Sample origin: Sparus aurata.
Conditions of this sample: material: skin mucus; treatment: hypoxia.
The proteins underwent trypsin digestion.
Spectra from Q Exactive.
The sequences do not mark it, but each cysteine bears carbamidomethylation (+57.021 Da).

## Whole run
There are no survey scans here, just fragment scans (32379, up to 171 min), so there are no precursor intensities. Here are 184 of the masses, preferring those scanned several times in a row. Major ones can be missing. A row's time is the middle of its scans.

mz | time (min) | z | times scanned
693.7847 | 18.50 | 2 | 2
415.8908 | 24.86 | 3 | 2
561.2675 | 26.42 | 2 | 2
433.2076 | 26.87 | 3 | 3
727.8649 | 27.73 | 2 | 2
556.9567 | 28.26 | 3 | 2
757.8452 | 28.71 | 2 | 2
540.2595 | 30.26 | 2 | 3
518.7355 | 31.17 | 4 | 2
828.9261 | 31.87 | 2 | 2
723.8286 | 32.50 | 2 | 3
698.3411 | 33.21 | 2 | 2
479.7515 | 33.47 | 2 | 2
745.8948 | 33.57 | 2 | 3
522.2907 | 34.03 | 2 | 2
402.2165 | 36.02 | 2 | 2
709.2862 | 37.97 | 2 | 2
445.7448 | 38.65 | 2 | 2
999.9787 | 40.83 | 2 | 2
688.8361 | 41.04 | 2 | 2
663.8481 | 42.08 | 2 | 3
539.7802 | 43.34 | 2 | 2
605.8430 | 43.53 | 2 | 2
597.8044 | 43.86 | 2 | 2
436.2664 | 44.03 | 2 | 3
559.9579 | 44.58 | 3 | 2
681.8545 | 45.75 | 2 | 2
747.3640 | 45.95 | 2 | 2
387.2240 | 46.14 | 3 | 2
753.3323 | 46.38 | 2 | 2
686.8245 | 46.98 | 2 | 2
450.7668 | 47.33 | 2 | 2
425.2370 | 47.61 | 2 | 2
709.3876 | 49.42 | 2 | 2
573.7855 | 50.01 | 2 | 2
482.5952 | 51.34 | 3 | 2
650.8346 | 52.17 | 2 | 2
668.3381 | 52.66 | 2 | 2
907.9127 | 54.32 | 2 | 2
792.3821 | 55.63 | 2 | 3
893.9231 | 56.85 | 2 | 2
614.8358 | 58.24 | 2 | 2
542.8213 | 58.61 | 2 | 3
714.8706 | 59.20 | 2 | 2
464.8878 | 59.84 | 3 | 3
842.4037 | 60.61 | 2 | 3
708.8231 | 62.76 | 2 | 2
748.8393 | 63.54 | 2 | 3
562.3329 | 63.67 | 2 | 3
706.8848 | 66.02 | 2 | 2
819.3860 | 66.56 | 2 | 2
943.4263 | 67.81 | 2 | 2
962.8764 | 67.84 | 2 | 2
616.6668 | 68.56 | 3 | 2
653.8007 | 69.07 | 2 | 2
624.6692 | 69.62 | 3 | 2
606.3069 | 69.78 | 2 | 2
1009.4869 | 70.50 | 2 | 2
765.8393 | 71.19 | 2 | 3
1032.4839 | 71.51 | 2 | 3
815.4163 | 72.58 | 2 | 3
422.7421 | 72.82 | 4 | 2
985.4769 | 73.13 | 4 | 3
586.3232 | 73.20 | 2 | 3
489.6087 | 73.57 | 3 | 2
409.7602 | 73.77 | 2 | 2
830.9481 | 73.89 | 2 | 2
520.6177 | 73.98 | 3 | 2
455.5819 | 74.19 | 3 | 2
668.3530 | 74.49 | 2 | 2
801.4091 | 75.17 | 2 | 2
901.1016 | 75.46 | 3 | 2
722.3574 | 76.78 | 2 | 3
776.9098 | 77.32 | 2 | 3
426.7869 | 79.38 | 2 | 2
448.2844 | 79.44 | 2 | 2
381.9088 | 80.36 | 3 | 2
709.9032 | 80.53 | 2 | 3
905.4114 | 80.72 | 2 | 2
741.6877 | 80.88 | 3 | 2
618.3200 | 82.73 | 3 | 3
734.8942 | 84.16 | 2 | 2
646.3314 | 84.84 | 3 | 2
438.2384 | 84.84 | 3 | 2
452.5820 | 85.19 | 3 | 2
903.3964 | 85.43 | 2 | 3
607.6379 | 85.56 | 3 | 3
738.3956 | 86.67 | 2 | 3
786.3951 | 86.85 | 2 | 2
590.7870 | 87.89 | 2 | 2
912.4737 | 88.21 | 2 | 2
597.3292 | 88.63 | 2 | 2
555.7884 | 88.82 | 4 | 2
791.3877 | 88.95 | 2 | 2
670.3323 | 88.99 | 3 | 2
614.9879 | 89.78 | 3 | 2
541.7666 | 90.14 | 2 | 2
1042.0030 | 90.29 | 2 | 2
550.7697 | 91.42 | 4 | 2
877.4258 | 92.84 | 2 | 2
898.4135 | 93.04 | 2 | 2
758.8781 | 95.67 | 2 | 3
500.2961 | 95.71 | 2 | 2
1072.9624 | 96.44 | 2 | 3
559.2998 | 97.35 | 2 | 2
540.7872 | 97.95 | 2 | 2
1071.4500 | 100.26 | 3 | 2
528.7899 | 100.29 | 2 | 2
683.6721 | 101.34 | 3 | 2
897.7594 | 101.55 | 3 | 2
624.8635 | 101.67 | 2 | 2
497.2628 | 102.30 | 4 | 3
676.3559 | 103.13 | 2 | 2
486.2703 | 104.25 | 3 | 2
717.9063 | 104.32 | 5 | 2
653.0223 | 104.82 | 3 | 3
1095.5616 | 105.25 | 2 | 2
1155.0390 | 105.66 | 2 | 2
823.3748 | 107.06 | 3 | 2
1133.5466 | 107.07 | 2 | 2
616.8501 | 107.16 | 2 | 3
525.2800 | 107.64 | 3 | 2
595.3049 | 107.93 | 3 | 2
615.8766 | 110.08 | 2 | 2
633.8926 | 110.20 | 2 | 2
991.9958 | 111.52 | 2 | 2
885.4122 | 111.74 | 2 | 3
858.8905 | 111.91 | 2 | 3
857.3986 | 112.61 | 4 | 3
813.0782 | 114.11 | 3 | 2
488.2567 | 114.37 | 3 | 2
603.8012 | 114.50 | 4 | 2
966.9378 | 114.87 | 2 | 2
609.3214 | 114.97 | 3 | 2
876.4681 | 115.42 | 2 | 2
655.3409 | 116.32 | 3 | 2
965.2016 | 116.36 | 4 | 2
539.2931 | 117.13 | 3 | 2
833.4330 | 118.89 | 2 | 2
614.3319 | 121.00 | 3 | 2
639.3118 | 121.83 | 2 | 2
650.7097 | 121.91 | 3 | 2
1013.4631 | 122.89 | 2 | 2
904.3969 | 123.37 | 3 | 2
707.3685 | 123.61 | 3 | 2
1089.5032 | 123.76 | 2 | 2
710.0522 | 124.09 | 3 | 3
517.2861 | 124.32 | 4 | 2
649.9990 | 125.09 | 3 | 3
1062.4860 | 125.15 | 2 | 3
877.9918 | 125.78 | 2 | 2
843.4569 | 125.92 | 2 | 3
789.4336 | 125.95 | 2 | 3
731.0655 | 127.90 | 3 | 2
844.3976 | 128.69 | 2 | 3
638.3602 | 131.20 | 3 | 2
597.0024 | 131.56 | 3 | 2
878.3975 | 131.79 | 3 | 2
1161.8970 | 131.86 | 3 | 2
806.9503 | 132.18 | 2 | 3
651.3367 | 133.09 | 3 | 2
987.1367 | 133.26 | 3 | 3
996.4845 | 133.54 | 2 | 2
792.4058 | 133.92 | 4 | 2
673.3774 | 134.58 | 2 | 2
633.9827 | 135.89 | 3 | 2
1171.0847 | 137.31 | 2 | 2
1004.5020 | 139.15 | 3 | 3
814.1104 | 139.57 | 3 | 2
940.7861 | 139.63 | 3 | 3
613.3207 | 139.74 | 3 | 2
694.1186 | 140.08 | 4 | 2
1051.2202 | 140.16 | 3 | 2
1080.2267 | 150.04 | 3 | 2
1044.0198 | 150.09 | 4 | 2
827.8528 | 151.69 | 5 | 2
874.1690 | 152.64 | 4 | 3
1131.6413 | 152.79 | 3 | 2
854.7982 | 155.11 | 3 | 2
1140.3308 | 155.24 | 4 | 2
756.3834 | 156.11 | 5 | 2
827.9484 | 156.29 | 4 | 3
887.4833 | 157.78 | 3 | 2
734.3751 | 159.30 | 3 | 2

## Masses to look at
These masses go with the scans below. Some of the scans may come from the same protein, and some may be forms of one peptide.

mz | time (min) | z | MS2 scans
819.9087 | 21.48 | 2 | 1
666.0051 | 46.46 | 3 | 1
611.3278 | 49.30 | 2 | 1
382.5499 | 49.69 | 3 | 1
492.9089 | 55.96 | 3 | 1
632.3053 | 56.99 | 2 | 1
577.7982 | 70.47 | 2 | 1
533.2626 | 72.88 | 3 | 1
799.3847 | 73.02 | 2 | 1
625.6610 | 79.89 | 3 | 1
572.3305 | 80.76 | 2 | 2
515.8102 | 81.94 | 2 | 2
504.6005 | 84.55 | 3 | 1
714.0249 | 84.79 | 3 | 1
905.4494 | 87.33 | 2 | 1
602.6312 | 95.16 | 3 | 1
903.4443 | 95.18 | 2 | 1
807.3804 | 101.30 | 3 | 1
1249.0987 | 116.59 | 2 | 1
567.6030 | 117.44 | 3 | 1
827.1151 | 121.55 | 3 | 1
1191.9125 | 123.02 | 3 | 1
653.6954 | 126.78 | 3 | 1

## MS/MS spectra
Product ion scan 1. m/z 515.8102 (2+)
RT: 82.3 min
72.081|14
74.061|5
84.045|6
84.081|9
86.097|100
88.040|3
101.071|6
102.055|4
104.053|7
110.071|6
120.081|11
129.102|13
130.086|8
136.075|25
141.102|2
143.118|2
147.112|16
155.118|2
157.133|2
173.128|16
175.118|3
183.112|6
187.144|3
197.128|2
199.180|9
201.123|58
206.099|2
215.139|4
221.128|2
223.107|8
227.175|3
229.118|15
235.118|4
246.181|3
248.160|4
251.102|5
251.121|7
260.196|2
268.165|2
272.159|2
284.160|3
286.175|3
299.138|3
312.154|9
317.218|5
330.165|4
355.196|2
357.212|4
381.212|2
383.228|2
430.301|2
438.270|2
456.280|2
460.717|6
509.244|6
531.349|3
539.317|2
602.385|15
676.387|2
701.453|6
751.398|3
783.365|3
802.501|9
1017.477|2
Fragment matches:
m/z 147.112: y1
m/z 246.181: y2
m/z 317.218: y3
m/z 430.301: y4
m/z 531.349: y5
m/z 602.385: y6
m/z 701.453: y7
m/z 802.501: y8
m/z 229.118: b2
m/z 330.165: b3
m/z 129.102: y1-18
m/z 130.086: y1-17
m/z 312.154: b3-18
m/z 88.040: a1
m/z 201.123: a2
m/z 187.144: internal-LT-28
m/z 197.128: internal-LT-18
m/z 215.139: internal-LT
m/z 268.165: internal-ATI-18
m/z 272.159: internal-TVA
m/z 286.175: internal-ATI
m/z 357.212: internal-ATIA
m/z 72.081: imm(V)
m/z 74.061: imm(T)
m/z 84.081: imm(K-17)
m/z 86.097: imm(L/I)
Best match: DLTVATIAVK
Probability correct: 99%
Alternatives: none
Source protein: Bifunctional purine biosynthesis protein ATIC (ATIC, A0A671WVK0)

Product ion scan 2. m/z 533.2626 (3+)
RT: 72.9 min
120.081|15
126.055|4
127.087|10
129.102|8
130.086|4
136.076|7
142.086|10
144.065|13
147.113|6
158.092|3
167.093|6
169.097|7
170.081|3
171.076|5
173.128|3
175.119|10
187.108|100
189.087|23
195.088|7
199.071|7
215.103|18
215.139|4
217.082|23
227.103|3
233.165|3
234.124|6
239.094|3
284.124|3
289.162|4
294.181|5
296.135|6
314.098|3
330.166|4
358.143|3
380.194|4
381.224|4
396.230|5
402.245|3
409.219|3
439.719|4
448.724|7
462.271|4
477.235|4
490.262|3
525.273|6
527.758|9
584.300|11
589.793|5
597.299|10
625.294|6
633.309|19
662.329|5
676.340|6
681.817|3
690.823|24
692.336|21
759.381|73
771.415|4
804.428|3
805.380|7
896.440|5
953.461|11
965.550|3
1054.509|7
Fragment matches:
m/z 175.119: y1
m/z 289.162: y3
m/z 402.245: y4
m/z 662.329: y6
m/z 759.381: y7
m/z 380.194: y7^2
m/z 896.440: y8
m/z 448.724: y8^2
m/z 953.461: y9
m/z 477.235: y9^2
m/z 1054.509: y10
m/z 527.758: y10^2
m/z 584.300: y11^2
m/z 692.336: y13^2
m/z 215.103: b2
m/z 158.092: y1-17
m/z 439.719: y8-18^2
m/z 284.124: b3-18
m/z 187.108: a2
m/z 167.093: internal-GH-28
m/z 189.087: internal-SE-28
m/z 195.088: internal-GH
m/z 199.071: internal-SE-18
m/z 215.139: internal-LT
m/z 217.082: internal-SE
m/z 227.103: internal-PE
m/z 296.135: internal-TGH
m/z 330.166: internal-SEL
m/z 358.143: internal-PEM
m/z 409.219: internal-LTGH
Best match: DVSELTGHPEMLGGR
Probability correct: 90%
Alternatives: none
Source protein: Bifunctional purine biosynthesis protein ATIC (ATIC, A0A671WVK0)

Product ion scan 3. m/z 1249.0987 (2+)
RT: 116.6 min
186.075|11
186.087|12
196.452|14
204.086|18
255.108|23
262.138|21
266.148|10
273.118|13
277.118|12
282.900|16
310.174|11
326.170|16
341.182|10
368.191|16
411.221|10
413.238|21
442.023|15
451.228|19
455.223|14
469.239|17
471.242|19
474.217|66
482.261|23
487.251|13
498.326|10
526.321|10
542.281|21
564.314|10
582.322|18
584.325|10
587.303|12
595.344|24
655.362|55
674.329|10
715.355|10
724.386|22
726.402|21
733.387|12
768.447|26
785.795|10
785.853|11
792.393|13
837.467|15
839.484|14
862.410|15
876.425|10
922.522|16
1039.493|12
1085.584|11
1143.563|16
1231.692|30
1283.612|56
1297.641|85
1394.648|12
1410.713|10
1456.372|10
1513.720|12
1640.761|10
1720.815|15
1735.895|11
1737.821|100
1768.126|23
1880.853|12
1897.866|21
Fragment matches:
m/z 262.138: y2
m/z 474.217: y4
m/z 587.303: y5
m/z 674.329: y6
m/z 876.425: y8
m/z 1039.493: y9
m/z 1283.612: y11
m/z 792.393: y14^2
m/z 1640.761: y15
m/z 1737.821: y16
m/z 1897.866: y17
m/z 186.087: b2
m/z 273.118: b3
m/z 487.251: b5
m/z 1394.648: y12-17
m/z 1720.815: y16-17
m/z 1880.853: y17-17
m/z 255.108: b3-18
m/z 368.191: b4-18
m/z 469.239: b5-18
m/z 582.322: b6-18
m/z 326.170: internal-LPD
m/z 455.223: internal-PGATQ
Best match: ANSITLCPGATQPFYTTSLPDDK
Probability correct: 99%
Alternatives: none
Source protein: Tripeptidyl-peptidase 2 (TPP2, A0A671TKE1)

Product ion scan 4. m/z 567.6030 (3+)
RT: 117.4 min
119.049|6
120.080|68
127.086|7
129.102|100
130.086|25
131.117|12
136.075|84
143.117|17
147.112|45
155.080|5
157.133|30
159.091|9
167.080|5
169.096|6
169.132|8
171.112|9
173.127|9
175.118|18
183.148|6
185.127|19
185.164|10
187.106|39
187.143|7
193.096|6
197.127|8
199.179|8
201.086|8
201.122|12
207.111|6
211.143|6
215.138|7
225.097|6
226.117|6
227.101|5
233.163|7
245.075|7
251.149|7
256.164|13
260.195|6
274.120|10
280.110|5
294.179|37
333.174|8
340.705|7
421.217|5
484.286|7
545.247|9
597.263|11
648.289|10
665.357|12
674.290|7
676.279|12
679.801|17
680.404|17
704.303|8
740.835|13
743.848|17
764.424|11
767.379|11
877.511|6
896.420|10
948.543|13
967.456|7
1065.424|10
Fragment matches:
m/z 147.112: y1
m/z 294.179: y2
m/z 767.379: y6
m/z 896.420: y7
m/z 967.456: y8
m/z 679.801: y11^2
m/z 743.848: y12^2
m/z 704.303: b12^2
m/z 129.102: y1-18
m/z 130.086: y1-17
m/z 187.106: a2
m/z 120.080: imm(F)
Best match: DVKDEFAEAMRDFK
Probability correct: 99%
Alternatives: none
Source protein: Tripeptidyl-peptidase 2 (TPP2, A0A671TKE1)

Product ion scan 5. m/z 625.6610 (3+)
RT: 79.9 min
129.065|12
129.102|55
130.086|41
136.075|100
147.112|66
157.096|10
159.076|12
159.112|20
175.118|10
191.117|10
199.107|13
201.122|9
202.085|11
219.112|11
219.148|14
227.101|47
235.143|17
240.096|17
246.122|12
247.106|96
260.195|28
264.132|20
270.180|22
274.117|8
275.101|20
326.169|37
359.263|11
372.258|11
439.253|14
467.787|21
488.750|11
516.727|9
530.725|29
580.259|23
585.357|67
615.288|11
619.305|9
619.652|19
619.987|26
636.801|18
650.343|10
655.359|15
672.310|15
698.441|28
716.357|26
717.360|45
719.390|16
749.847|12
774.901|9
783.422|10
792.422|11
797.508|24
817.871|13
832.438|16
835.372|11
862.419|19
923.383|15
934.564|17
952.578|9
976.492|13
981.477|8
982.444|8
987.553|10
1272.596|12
Fragment matches:
m/z 147.112: y1
m/z 260.195: y2
m/z 359.263: y3
m/z 585.357: y5
m/z 698.441: y6
m/z 797.508: y7
m/z 934.564: y8
m/z 467.787: y8^2
m/z 792.422: y13^2
m/z 129.102: y1-18
m/z 130.086: y1-17
m/z 655.359: y11-17^2
m/z 719.390: y12-17^2
m/z 783.422: y13-18^2
m/z 274.117: b2-18
m/z 275.101: b2-17
m/z 923.383: b7-18
m/z 530.725: b8-18^2
m/z 580.259: b9-18^2
m/z 1272.596: b10-18
m/z 636.801: b10-18^2
m/z 749.847: b12-18^2
m/z 264.132: a2
m/z 619.652: precursor-18^3
m/z 619.987: precursor-17^3
m/z 199.107: internal-PE-28
m/z 227.101: internal-PE
m/z 326.169: internal-PEV
m/z 439.253: internal-VIPE
m/z 136.075: imm(Y)
Best match: QYEQQTYHVIPEVIK
Probability correct: 99%
Alternatives: none
Source protein: Eukaryotic translation initiation factor 3 subunit L (EIF3L, A0A671XI04)
Apparently also in the isolation window: GVLFYGPPGCGK, charge 2, m/z 626.31; its peaks: b2 157.096, b3 270.180, y6 615.288, y7 672.310, y8 835.372, y9 982.444

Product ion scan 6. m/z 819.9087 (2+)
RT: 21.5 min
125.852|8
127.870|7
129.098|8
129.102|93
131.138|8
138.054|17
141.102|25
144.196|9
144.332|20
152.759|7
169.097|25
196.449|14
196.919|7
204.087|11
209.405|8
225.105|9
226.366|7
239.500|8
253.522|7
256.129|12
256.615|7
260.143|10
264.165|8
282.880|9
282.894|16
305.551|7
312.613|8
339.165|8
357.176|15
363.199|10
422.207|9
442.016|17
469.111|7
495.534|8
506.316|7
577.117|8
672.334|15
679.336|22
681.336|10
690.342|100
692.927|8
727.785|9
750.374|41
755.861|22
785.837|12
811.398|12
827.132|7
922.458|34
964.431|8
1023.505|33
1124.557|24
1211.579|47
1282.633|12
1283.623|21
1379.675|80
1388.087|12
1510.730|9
Fragment matches:
m/z 363.199: y3
m/z 679.336: y7
m/z 750.374: y8
m/z 922.458: y10
m/z 1023.505: y11
m/z 1124.557: y12
m/z 1211.579: y13
m/z 1282.633: y14
m/z 1379.675: y15
m/z 690.342: y15^2
m/z 755.861: y16^2
m/z 260.143: b2
m/z 681.336: y15-18^2
m/z 811.398: precursor-17^2
m/z 141.102: internal-PA-28
m/z 169.097: internal-PA
m/z 256.129: internal-PAS
m/z 357.176: internal-PAST
Best match: KMPASTTTAASGTATSR
Probability correct: 99%
Alternatives: none
Source protein: Eukaryotic translation initiation factor 3 subunit L (EIF3L, A0A671XI04)

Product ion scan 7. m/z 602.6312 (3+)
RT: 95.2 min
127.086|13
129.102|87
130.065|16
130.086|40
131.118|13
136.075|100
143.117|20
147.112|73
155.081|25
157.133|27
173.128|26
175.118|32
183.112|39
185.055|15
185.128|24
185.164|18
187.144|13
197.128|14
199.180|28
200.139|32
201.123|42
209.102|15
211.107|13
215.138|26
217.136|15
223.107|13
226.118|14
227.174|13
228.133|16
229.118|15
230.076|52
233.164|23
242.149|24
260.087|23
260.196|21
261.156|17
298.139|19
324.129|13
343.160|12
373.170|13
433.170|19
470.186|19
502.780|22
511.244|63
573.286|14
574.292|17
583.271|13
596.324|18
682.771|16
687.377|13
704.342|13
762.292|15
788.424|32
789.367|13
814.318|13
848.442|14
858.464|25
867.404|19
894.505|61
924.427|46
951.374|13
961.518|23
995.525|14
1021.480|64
Fragment matches:
m/z 147.112: y1
m/z 260.196: y2
m/z 704.342: y6
m/z 867.404: y7
m/z 924.427: y8
m/z 1021.480: y9
m/z 511.244: y9^2
m/z 229.118: b2
m/z 129.102: y1-18
m/z 130.086: y1-17
m/z 211.107: b2-18
m/z 298.139: b3-18
m/z 470.186: b5-18
m/z 583.271: b6-18
m/z 201.123: a2
m/z 226.118: internal-APG
m/z 260.087: internal-SDG
m/z 373.170: internal-SDGI
m/z 433.170: internal-PGYD
m/z 136.075: imm(Y)
Best match: EVSDGIIAPGYDEEALK
Probability correct: 90%
Alternatives: none
Source protein: Bifunctional purine biosynthesis protein ATIC (ATIC, A0A671WVK0)

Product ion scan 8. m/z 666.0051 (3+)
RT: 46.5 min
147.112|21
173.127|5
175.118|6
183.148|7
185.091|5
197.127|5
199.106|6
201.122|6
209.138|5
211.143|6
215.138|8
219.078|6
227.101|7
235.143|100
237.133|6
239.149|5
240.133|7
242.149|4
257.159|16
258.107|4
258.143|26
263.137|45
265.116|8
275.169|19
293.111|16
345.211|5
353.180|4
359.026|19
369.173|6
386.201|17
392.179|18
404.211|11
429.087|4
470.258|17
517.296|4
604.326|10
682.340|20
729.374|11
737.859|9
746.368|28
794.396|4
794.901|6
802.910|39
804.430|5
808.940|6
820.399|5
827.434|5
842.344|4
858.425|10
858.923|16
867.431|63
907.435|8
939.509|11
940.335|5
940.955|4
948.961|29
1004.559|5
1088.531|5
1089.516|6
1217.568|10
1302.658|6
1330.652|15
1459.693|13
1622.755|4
Fragment matches:
m/z 147.112: y1
m/z 275.169: y2
m/z 404.211: y3
m/z 517.296: y4
m/z 604.326: y5
m/z 820.399: y7
m/z 907.435: y8
m/z 682.340: y12^2
m/z 746.368: y13^2
m/z 802.910: y14^2
m/z 867.431: y15^2
m/z 948.961: y16^2
m/z 263.137: b2
m/z 392.179: b3
m/z 257.159: y2-18
m/z 258.143: y2-17
m/z 386.201: y3-18
m/z 737.859: y13-17^2
m/z 794.396: y14-17^2
m/z 858.425: y15-18^2
m/z 858.923: y15-17^2
m/z 235.143: a2
m/z 173.127: internal-SI-28
m/z 201.122: internal-SI
m/z 242.149: internal-LQ
m/z 258.107: internal-EQ
m/z 265.116: internal-YE-28
m/z 293.111: internal-YE
m/z 794.901: y14-17^2 iso1
Best match: VYELQSNRVSSESIEQK
Probability correct: 99%
Alternatives: none
Source protein: Eukaryotic translation initiation factor 3 subunit L (EIF3L, A0A671XI04)

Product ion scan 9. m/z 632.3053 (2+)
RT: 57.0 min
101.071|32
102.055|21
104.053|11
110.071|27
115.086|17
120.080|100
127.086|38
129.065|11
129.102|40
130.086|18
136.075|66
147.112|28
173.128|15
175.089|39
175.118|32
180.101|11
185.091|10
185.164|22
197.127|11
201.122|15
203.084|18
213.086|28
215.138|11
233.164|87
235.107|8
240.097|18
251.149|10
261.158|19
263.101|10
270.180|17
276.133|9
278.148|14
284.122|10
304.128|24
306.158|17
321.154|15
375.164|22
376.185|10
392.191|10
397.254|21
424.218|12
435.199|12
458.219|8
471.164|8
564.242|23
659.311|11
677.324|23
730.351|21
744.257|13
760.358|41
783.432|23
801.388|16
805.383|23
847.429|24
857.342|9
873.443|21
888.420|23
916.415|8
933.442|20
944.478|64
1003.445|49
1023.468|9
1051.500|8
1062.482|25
Fragment matches:
m/z 147.112: y1
m/z 397.254: y3
m/z 730.351: y6
m/z 801.388: y7
m/z 888.420: y8
m/z 1003.445: y9
m/z 261.158: b2
m/z 376.185: b3
m/z 129.102: y1-18
m/z 130.086: y1-17
m/z 392.191: y7-18^2
m/z 233.164: a2
m/z 471.164: internal-SMDH
m/z 104.053: imm(M)
m/z 110.071: imm(H)
m/z 120.080: imm(F)
Best match: LFDSASMDHIK
Probability correct: 99%
Alternatives: none
Source protein: Eukaryotic translation initiation factor 3 subunit I (EIF3I, A0A671THB7)

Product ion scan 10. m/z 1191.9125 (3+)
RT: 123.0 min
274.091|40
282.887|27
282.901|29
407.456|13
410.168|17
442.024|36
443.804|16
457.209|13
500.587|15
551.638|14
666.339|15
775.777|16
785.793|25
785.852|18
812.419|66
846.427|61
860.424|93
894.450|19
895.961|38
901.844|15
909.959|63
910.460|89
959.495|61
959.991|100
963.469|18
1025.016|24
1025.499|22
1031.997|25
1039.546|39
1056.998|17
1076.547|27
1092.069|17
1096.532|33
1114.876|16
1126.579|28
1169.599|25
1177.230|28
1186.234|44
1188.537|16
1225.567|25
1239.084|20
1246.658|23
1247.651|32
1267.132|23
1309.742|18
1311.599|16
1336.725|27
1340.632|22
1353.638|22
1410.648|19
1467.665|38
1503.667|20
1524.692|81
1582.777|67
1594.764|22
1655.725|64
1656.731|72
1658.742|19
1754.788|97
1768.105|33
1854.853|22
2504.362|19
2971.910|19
Fragment matches:
m/z 666.339: y6
m/z 894.450: y8
m/z 1025.499: y9
m/z 1096.532: y10
m/z 1225.567: y11
m/z 1353.638: y12
m/z 1410.648: y13
m/z 1467.665: y14
m/z 1524.692: y15
m/z 1655.725: y16
m/z 1754.788: y17
m/z 1114.876: y32^3
m/z 1039.546: b10
m/z 1126.579: b11
m/z 1336.725: b13
m/z 1582.777: b15
m/z 860.424: b16^2
m/z 909.959: b17^2
m/z 959.495: b18^2
m/z 1025.016: b19^2
m/z 1239.084: b24^2
m/z 457.209: internal-PIMD
m/z 910.460: b17^2 iso1
m/z 959.991: b18^2 iso1
m/z 1656.731: y16 iso1
Best match: TERPVNSAAISPIMDHVVMGGGQEAMEVTTTSTR selected as M+1
Probability correct: 90%
Alternatives: none
Source protein: Eukaryotic translation initiation factor 3 subunit I (EIF3I, A0A671THB7)

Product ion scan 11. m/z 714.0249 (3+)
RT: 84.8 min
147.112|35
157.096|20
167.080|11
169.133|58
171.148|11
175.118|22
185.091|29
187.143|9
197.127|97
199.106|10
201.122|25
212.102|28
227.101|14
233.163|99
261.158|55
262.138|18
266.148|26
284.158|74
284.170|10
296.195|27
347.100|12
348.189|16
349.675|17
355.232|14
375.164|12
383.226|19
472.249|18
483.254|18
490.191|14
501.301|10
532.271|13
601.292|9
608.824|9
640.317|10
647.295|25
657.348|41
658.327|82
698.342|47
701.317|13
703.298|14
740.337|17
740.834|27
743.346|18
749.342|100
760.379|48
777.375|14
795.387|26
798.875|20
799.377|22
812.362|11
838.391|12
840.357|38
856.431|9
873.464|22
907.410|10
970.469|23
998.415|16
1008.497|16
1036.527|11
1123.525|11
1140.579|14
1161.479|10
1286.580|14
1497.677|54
Fragment matches:
m/z 147.112: y1
m/z 284.170: y2
m/z 658.327: y5
m/z 795.387: y6
m/z 1008.497: y8
m/z 1123.525: y9
m/z 1286.580: y10
m/z 1497.677: y12
m/z 749.342: y12^2
m/z 798.875: y13^2
m/z 261.158: b2
m/z 348.189: b3
m/z 740.337: y12-18^2
m/z 740.834: y12-17^2
m/z 233.163: a2
m/z 266.148: internal-SPV-18
m/z 284.158: internal-SPV
m/z 296.195: internal-PVV
m/z 375.164: internal-PNY
m/z 383.226: internal-SPVV
m/z 490.191: internal-PNYD
m/z 703.298: internal-PNYDNV
m/z 799.377: y13^2 iso1
Best match: FLSPVVPNYDNVHPNYHK
Probability correct: 99%
Alternatives: none
Source protein: Eukaryotic translation initiation factor 3 subunit L (EIF3L, A0A671XI04)

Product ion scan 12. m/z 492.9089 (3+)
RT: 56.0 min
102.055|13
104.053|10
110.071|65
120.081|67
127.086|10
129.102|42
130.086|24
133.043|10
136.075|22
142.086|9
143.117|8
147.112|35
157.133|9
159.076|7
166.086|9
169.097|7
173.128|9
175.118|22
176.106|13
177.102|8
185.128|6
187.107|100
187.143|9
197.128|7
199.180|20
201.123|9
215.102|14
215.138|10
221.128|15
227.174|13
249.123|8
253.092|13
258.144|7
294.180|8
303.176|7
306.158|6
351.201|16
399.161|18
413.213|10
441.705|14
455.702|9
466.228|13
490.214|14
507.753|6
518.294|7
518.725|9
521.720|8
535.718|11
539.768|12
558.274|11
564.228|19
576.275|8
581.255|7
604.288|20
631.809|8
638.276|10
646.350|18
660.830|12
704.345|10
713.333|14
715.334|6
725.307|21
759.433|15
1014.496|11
Fragment matches:
m/z 147.112: y1
m/z 413.213: y3
m/z 576.275: y4
m/z 713.333: y5
m/z 1014.496: y8
m/z 507.753: y8^2
m/z 558.274: y9^2
m/z 631.809: y10^2
m/z 215.102: b2
m/z 129.102: y1-18
m/z 130.086: y1-17
m/z 258.144: y2-18
m/z 187.107: a2
m/z 187.143: internal-TI-28
m/z 197.128: internal-TI-18
m/z 215.138: internal-TI
m/z 221.128: internal-FT-28
m/z 249.123: internal-FT
m/z 102.055: imm(E)
m/z 110.071: imm(H)
m/z 120.081: imm(F)
m/z 136.075: imm(Y)
Best match: DVFTSTIHYHEK
Probability correct: 99%
Alternatives: none
Source protein: Sulfotransferase (LOC115581374, A0A671U755)

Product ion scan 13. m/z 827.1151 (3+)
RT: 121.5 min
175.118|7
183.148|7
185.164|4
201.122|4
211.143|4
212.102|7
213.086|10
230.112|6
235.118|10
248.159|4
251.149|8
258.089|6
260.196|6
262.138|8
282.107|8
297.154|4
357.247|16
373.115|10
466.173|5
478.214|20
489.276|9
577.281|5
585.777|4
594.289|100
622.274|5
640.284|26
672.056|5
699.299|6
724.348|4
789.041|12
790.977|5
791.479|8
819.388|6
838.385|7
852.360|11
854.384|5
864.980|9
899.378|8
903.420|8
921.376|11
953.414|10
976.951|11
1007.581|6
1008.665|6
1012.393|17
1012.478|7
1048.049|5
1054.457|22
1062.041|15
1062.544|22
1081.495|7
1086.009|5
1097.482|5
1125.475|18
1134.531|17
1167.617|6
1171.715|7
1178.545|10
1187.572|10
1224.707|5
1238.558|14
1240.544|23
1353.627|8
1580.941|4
Fragment matches:
m/z 260.196: y2
m/z 357.247: y3
m/z 1171.715: y10
m/z 1580.941: y14
m/z 790.977: y14^2
m/z 1007.581: y18^2
m/z 466.173: b4
m/z 899.378: b8
m/z 1062.041: b19^2
m/z 791.479: y14^2 iso1
m/z 1062.544: b19^2 iso1
Best match: YGMNPHQAPAQLYTLRPALPLK
Probability correct: 90%
Alternatives: none
Source protein: Bifunctional purine biosynthesis protein ATIC (ATIC, A0A671WVK0)
Apparently also in the isolation window: HLQTCPDCILWTDNFVSEDK, charge 3, m/z 826.71; its peaks: b2 251.149, y2 262.138, y4 478.214, y5 577.281, b5 640.284, y6 724.348, y7 838.385, b7 852.360, y8 953.414, b8 1012.393, y9 1054.457, b9 1125.475, b10 1238.558, y10 1240.544, y11 1353.627

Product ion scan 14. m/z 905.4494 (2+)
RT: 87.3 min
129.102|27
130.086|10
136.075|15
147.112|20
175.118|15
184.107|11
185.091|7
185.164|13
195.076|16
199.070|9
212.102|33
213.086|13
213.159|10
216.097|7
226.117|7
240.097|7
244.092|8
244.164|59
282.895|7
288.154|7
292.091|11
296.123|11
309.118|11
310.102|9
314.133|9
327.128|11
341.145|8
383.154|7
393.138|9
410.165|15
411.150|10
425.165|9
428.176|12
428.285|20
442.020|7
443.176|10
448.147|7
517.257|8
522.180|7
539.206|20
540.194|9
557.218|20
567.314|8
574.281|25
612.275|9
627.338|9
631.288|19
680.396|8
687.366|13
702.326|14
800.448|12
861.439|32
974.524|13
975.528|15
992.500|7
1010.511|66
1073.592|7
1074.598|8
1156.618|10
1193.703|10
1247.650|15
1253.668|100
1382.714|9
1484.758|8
Fragment matches:
m/z 147.112: y1
m/z 244.164: y2
m/z 517.257: y5
m/z 574.281: y6
m/z 687.366: y7
m/z 800.448: y8
m/z 1156.618: y12
m/z 1253.668: y13
m/z 627.338: y13^2
m/z 1382.714: y14
m/z 212.102: b2
m/z 327.128: b3
m/z 428.176: b4
m/z 557.218: b5
m/z 129.102: y1-18
m/z 130.086: y1-17
m/z 195.076: b2-17
m/z 309.118: b3-18
m/z 310.102: b3-17
m/z 410.165: b4-18
m/z 411.150: b4-17
m/z 539.206: b5-18
m/z 540.194: b5-17
m/z 184.107: a2
m/z 185.091: internal-PD-28
m/z 213.086: internal-PD
m/z 216.097: internal-GGT
m/z 244.092: internal-GGE
m/z 296.123: internal-PDT-18
m/z 314.133: internal-PDT
m/z 341.145: internal-EPGG
m/z 443.176: internal-PDTE
m/z 567.314: internal-PGGELL
Best match: NPDTEPGGELLLGGTDPK
Probability correct: 99%
Alternatives: none
Source protein: Cathepsin D (CTSDb, A0A024CHZ8)

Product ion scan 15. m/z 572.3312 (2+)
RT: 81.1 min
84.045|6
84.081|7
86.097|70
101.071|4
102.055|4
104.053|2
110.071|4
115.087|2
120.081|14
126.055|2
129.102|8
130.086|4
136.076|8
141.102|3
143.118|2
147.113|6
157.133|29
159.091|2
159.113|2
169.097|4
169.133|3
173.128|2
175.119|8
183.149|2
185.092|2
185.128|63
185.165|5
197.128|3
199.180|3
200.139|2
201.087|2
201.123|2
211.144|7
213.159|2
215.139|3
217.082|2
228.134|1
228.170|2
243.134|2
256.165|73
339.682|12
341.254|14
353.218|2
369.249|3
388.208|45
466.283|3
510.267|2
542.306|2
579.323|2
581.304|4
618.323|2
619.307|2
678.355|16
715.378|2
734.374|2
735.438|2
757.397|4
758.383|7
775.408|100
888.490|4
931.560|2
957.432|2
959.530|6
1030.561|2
Fragment matches:
m/z 175.119: y1
m/z 510.267: y4
m/z 581.304: y5
m/z 678.355: y6
m/z 339.682: y6^2
m/z 775.408: y7
m/z 388.208: y7^2
m/z 888.490: y8
m/z 959.530: y9
m/z 1030.561: y10
m/z 185.128: b2
m/z 256.165: b3
m/z 369.249: b4
m/z 757.397: y7-18
m/z 758.383: y7-17
m/z 157.133: a2
m/z 228.170: a3
m/z 341.254: a4
m/z 141.102: internal-PA-28
m/z 169.097: internal-PA
m/z 183.149: internal-IP-28
m/z 211.144: internal-IP
m/z 353.218: internal-AAIP
m/z 86.097: imm(L/I)
m/z 120.081: imm(F)
Best match: LAAIPPAFSTR
Probability correct: 99%
Alternatives: none
Source protein: Staphylococcal nuclease domain-containing protein (SND1, A0A671Z3A8)

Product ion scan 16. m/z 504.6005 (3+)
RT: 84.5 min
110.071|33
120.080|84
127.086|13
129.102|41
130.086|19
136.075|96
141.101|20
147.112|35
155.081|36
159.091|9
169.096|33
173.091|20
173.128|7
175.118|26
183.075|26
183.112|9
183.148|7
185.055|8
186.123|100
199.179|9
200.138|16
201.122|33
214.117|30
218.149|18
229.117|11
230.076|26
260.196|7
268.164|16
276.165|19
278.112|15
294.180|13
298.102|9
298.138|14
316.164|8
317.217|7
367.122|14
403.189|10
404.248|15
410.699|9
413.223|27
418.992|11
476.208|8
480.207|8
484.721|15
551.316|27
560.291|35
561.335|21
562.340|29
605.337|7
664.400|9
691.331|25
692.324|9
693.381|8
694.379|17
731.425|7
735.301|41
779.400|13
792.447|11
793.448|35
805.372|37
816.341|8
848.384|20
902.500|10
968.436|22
Fragment matches:
m/z 147.112: y1
m/z 218.149: y2
m/z 317.217: y3
m/z 404.248: y4
m/z 551.316: y5
m/z 664.400: y6
m/z 278.112: b2
m/z 735.301: b6
m/z 848.384: b7
m/z 129.102: y1-18
m/z 130.086: y1-17
m/z 200.138: y2-18
m/z 201.122: y2-17
m/z 120.080: imm(F)
m/z 136.075: imm(Y)
Best match: YNREGDLLFSVAK
Probability correct: 99%
Alternatives: none
Source protein: Eukaryotic translation initiation factor 3 subunit I (EIF3I, A0A671THB7)
Apparently also in the isolation window: EADNIYNMFHTR, charge 3, m/z 504.23; its peaks: y1 175.118, y2 276.165, y3 413.223, y4 560.291, y5 691.331, y6 805.372, y7 968.436

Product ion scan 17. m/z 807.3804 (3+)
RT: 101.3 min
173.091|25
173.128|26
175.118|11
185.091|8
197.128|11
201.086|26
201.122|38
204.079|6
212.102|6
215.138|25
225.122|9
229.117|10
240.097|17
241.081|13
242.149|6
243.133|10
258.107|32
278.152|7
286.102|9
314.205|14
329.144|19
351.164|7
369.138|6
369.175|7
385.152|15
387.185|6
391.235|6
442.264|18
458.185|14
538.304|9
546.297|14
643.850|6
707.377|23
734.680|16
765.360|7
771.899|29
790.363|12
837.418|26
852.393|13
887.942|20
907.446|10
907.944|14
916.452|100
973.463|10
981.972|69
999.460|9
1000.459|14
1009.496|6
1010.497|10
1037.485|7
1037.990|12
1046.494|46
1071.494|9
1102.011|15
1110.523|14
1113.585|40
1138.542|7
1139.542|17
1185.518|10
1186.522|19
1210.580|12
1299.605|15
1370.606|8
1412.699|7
Fragment matches:
m/z 175.118: y1
m/z 546.297: y5
m/z 707.377: y12^2
m/z 771.899: y13^2
m/z 837.418: y14^2
m/z 887.942: y15^2
m/z 916.452: y16^2
m/z 981.972: y17^2
m/z 1046.494: y18^2
m/z 1110.523: y19^2
m/z 201.086: b2
m/z 329.144: b3
m/z 458.185: b4
m/z 907.446: y16-18^2
m/z 907.944: y16-17^2
m/z 973.463: y17-17^2
m/z 1037.485: y18-18^2
m/z 1102.011: y19-17^2
m/z 173.091: a2
m/z 240.097: internal-EQ-18
m/z 258.107: internal-EQ
m/z 1037.990: y18-18^2 iso1
Best match: AEQEMGTMEQNINRLEGQVSR
Probability correct: 99%
Alternatives: none
Source protein: Leucine-rich repeat flightless-interacting protein 2 (LRRFIP2, A0A671XM37)
Apparently also in the isolation window: EICAEDEQVFLMK, charge 2, m/z 806.37; its peaks: b2 243.133, y2 278.152, y3 391.235, y4 538.304, y8 1009.496, y9 1138.542

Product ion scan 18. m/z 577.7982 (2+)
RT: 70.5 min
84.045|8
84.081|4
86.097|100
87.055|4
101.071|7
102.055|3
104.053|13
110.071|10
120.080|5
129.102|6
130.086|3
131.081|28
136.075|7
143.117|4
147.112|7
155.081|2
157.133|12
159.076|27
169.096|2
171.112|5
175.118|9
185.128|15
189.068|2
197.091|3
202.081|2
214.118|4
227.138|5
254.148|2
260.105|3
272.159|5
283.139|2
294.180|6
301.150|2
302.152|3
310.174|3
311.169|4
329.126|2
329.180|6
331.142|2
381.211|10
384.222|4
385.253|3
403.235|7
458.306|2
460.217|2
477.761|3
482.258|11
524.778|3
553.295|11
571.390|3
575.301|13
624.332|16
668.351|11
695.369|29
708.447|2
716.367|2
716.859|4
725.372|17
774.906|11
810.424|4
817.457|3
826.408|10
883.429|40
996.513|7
Fragment matches:
m/z 147.112: y1
m/z 294.180: y2
m/z 381.211: y3
m/z 482.258: y4
m/z 553.295: y5
m/z 624.332: y6
m/z 695.369: y7
m/z 826.408: y8
m/z 883.429: y9
m/z 996.513: y10
m/z 159.076: b2
m/z 272.159: b3
m/z 329.180: b4
m/z 460.217: b5
m/z 129.102: y1-18
m/z 130.086: y1-17
m/z 254.148: b3-18
m/z 311.169: b4-18
m/z 131.081: a2
m/z 143.117: internal-LG-28
m/z 157.133: internal-AL-28
m/z 171.112: internal-LG
m/z 185.128: internal-AL
m/z 189.068: internal-GM
m/z 214.118: internal-AAA
m/z 260.105: internal-GMA
m/z 302.152: internal-LGM
m/z 331.142: internal-GMAA
m/z 84.081: imm(K-17)
m/z 86.097: imm(L/I)
m/z 104.053: imm(M)
m/z 120.080: imm(F)
Best match: SALGMAAATSFK
Probability correct: 99%
Alternatives: none
Source protein: Bifunctional purine biosynthesis protein ATIC (ATIC, A0A671WVK0)

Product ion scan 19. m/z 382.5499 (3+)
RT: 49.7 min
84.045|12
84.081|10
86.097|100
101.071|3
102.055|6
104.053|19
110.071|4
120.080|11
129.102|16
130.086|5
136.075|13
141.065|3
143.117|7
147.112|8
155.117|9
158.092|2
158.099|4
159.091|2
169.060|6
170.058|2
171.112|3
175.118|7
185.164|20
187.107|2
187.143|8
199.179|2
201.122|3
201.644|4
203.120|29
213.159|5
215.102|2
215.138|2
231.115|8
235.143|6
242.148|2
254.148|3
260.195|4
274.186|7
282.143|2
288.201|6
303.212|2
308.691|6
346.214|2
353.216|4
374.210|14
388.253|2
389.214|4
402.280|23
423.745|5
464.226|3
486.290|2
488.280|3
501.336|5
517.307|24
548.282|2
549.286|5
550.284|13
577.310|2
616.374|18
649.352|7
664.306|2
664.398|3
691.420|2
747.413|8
Fragment matches:
m/z 147.112: y1
m/z 303.212: y2
m/z 402.280: y3
m/z 201.644: y3^2
m/z 517.307: y4
m/z 616.374: y5
m/z 308.691: y5^2
m/z 747.413: y6
m/z 374.210: y6^2
m/z 423.745: y7^2
m/z 129.102: y1-18
m/z 130.086: y1-17
m/z 169.060: b2-18
m/z 282.143: b3-18
m/z 102.055: a1
m/z 143.117: internal-GL-28
m/z 171.112: internal-GL
m/z 185.164: internal-LV-28
m/z 187.107: internal-VD-28
m/z 203.120: internal-VM-28
m/z 213.159: internal-LV
m/z 215.102: internal-VD
m/z 231.115: internal-VM
m/z 84.045: imm(E-18)
m/z 84.081: imm(K-17)
m/z 86.097: imm(L/I)
m/z 104.053: imm(M)
Best match: EGLVMVDVRK
Probability correct: 99%
Alternatives: none
Source protein: Staphylococcal nuclease domain-containing protein (SND1, A0A671Z3A8)

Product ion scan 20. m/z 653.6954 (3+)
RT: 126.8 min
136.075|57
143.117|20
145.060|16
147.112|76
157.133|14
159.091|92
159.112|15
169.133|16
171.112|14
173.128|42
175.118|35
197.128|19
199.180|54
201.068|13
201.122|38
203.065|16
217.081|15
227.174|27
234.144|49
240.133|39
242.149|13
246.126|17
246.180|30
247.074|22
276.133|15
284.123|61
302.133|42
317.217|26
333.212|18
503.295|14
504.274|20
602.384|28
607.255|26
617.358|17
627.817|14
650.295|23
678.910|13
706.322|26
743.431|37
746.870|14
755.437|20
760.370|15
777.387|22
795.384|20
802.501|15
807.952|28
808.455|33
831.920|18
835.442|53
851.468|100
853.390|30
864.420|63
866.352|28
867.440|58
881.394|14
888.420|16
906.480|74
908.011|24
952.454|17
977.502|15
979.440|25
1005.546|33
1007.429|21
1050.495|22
Compared with scan 1, this peptide measures about 928.46 Da heavier. Recurring here: that scan's y1, y2, y3, y6 and y8.
Fragment matches:
m/z 147.112: y1
m/z 246.180: y2
m/z 317.217: y3
m/z 159.112: y3^2
m/z 602.384: y6
m/z 802.501: y8
m/z 678.910: y13^2
m/z 743.431: y14^2
m/z 807.952: y15^2
m/z 851.468: y16^2
m/z 908.011: y17^2
m/z 145.060: b2
m/z 240.133: b3-18
m/z 808.455: y15^2 iso1
Best match: GSLSEEAVRDLTVATIAVK
Probability correct: 99%
Alternatives: none
Source protein: Bifunctional purine biosynthesis protein ATIC (ATIC, A0A671WVK0)

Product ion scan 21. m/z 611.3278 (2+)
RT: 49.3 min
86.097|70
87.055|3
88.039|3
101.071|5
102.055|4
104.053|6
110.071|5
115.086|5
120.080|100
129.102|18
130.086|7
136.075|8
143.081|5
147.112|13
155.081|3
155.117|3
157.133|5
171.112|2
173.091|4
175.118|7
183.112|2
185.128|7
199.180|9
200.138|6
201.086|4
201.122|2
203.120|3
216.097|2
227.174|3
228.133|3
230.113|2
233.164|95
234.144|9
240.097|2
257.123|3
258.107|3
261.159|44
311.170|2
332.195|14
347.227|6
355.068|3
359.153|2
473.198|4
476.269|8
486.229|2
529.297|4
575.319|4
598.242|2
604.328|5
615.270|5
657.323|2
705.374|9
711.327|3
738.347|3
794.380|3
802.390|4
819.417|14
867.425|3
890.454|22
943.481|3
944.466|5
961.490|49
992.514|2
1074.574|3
Fragment matches:
m/z 147.112: y1
m/z 234.144: y2
m/z 347.227: y3
m/z 476.269: y4
m/z 604.328: y5
m/z 705.374: y6
m/z 819.417: y7
m/z 890.454: y8
m/z 961.490: y9
m/z 1074.574: y10
m/z 261.159: b2
m/z 332.195: b3
m/z 129.102: y1-18
m/z 130.086: y1-17
m/z 802.390: y7-17
m/z 943.481: y9-18
m/z 944.466: y9-17
m/z 233.164: a2
m/z 115.086: internal-AA-28
m/z 143.081: internal-AA
m/z 157.133: internal-LA-28
m/z 183.112: internal-LS-18
m/z 185.128: internal-LA
m/z 201.122: internal-LS
m/z 216.097: internal-NT
m/z 230.113: internal-TQ
m/z 240.097: internal-QE-18
m/z 257.123: internal-AAN
m/z 258.107: internal-QE
m/z 359.153: internal-TQE
m/z 473.198: internal-NTQE
m/z 86.097: imm(L/I)
m/z 87.055: imm(N)
m/z 101.071: imm(Q)
m/z 102.055: imm(E)
m/z 120.080: imm(F)
Best match: FLAANTQELSK
Probability correct: 99%
Alternatives: none
Source protein: Serrate, RNA effector molecule (SRRT, A0A671VFC3)

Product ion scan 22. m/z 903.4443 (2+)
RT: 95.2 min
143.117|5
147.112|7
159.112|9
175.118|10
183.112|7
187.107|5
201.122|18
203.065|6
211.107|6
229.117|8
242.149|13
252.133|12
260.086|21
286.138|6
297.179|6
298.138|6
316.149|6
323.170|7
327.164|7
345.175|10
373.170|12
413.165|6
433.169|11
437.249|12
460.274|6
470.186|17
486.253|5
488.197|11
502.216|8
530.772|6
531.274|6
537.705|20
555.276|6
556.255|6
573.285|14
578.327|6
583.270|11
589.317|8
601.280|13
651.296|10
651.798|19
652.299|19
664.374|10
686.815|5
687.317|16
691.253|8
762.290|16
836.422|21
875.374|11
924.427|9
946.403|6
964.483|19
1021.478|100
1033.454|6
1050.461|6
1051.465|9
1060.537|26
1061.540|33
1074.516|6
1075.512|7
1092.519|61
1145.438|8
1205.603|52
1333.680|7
Same neutral mass as scan 7, in a different charge state and at about the same time. Recurring here: scan 7's b2, y1, y8 and y9.
Fragment matches:
m/z 147.112: y1
m/z 460.274: y4
m/z 589.317: y5
m/z 924.427: y8
m/z 1021.478: y9
m/z 1092.519: y10
m/z 1205.603: y11
m/z 229.117: b2
m/z 316.149: b3
m/z 488.197: b5
m/z 601.280: b6
m/z 687.317: y6-17
m/z 211.107: b2-18
m/z 298.138: b3-18
m/z 413.165: b4-18
m/z 470.186: b5-18
m/z 583.270: b6-18
m/z 201.122: a2
m/z 573.285: a6
m/z 159.112: internal-VS-28
m/z 187.107: internal-VS
m/z 203.065: internal-SD
m/z 260.086: internal-SDG
m/z 286.138: internal-DGI
m/z 373.170: internal-SDGI
m/z 433.169: internal-PGYD
m/z 691.253: internal-PGYDEE
Best match: EVSDGIIAPGYDEEALK
Probability correct: 99%
Alternatives: none
Source protein: Bifunctional purine biosynthesis protein ATIC (ATIC, A0A671WVK0)

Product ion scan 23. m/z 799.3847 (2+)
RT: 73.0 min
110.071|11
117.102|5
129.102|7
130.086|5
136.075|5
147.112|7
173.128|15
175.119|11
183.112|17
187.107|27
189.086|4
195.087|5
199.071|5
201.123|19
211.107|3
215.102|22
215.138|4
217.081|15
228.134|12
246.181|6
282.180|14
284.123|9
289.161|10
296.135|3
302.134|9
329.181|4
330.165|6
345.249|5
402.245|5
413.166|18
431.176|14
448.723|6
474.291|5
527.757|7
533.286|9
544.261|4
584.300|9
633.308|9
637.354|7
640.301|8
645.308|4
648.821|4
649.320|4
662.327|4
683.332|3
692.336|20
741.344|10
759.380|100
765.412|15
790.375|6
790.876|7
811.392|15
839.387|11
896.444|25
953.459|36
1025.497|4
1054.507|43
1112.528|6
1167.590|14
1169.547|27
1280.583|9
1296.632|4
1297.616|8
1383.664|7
The same neutral mass as scan 2, in a different charge state and at about the same time. Shared peaks include that scan's y7, y8, y8^2, y9, y10, y10^2, y11^2 and y13^2.
Fragment matches:
m/z 175.119: y1
m/z 289.161: y3
m/z 402.245: y4
m/z 533.286: y5
m/z 662.327: y6
m/z 759.380: y7
m/z 896.444: y8
m/z 448.723: y8^2
m/z 953.459: y9
m/z 1054.507: y10
m/z 527.757: y10^2
m/z 1167.590: y11
m/z 584.300: y11^2
m/z 1296.632: y12
m/z 648.821: y12^2
m/z 1383.664: y13
m/z 692.336: y13^2
m/z 215.102: b2
m/z 302.134: b3
m/z 431.176: b4
m/z 544.261: b5
m/z 645.308: b6
m/z 839.387: b8
m/z 640.301: y12-17^2
m/z 683.332: y13-18^2
m/z 284.123: b3-18
m/z 413.166: b4-18
m/z 187.107: a2
m/z 811.392: a8
m/z 790.375: precursor-18^2
m/z 790.876: precursor-17^2
m/z 189.086: internal-SE-28
m/z 195.087: internal-GH
m/z 199.071: internal-SE-18
m/z 215.138: internal-LT
m/z 217.081: internal-SE
m/z 228.134: internal-LGG
m/z 296.135: internal-TGH
m/z 330.165: internal-SEL
m/z 110.071: imm(H)
m/z 649.320: y12^2 iso1
Best match: DVSELTGHPEMLGGR
Probability correct: 99%
Alternatives: none
Source protein: Bifunctional purine biosynthesis protein ATIC (ATIC, A0A671WVK0)
Apparently also in the isolation window: VTVQGSEMGAYEVVK, charge 2, m/z 798.90; its peaks: y1 147.112, b2 201.123, y2 246.181, y3 345.249, y4 474.291, y5 637.354, y7 765.412, y9 1025.497, y10 1112.528, y11 1169.547

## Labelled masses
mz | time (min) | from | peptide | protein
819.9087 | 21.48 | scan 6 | KMPASTTTAASGTATSR | EIF3L
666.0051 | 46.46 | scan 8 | VYELQSNRVSSESIEQK | EIF3L
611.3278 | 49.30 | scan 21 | FLAANTQELSK | SRRT
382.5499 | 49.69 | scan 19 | EGLVMVDVRK | SND1
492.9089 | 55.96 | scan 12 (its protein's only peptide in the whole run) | DVFTSTIHYHEK | Sulfotransferase (A0A671U755) (rests on one peptide)
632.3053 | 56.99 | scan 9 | LFDSASMDHIK | EIF3I
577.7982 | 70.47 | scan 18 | SALGMAAATSFK | ATIC
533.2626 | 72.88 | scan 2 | DVSELTGHPEMLGGR | ATIC
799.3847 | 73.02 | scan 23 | DVSELTGHPEMLGGR | ATIC
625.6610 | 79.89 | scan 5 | QYEQQTYHVIPEVIK | EIF3L
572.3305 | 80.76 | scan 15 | LAAIPPAFSTR | SND1
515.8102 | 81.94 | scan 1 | DLTVATIAVK | ATIC
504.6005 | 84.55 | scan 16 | YNREGDLLFSVAK | EIF3I
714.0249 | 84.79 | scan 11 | FLSPVVPNYDNVHPNYHK | EIF3L
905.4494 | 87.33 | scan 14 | NPDTEPGGELLLGGTDPK | CTSDb
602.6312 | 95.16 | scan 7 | EVSDGIIAPGYDEEALK | ATIC
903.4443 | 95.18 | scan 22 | EVSDGIIAPGYDEEALK | ATIC
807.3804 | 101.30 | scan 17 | AEQEMGTMEQNINRLEGQVSR | LRRFIP2
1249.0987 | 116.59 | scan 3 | ANSITLCPGATQPFYTTSLPDDK | TPP2
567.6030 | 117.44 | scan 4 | DVKDEFAEAMRDFK | TPP2
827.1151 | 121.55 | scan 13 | YGMNPHQAPAQLYTLRPALPLK | ATIC
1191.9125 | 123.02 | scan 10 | TERPVNSAAISPIMDHVVMGGGQEAMEVTTTSTR selected as M+1 | EIF3I
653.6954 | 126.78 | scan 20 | GSLSEEAVRDLTVATIAVK | ATIC

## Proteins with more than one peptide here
- Scans 1, 2, 7, 13, 18, 20, 22 and 23: 6 peptides of Bifunctional purine biosynthesis protein ATIC (ATIC, A0A671WVK0). These scans cover residues 51-65, 209-230, 256-267, 337-353 and 408-426 of its 592 residues.
- Scans 3 and 4: 2 peptides of Tripeptidyl-peptidase 2 (TPP2, A0A671TKE1). These scans cover residues 937-959 and 1030-1043 of its 1335 residues.
- Scans 5, 6, 8 and 11: 4 peptides of Eukaryotic translation initiation factor 3 subunit L (EIF3L, A0A671XI04). These scans cover residues 35-49, 67-83, 381-398 and 520-536 of its 536 residues.
- Scans 9, 10 and 16: 3 peptides of Eukaryotic translation initiation factor 3 subunit I (EIF3I, A0A671THB7). These scans cover residues 18-30, 214-224 and 228-261 of its 325 residues.
- Scans 15 and 19: 2 peptides of Staphylococcal nuclease domain-containing protein (SND1, A0A671Z3A8). These scans cover residues 778-788 and 859-868 of its 911 residues.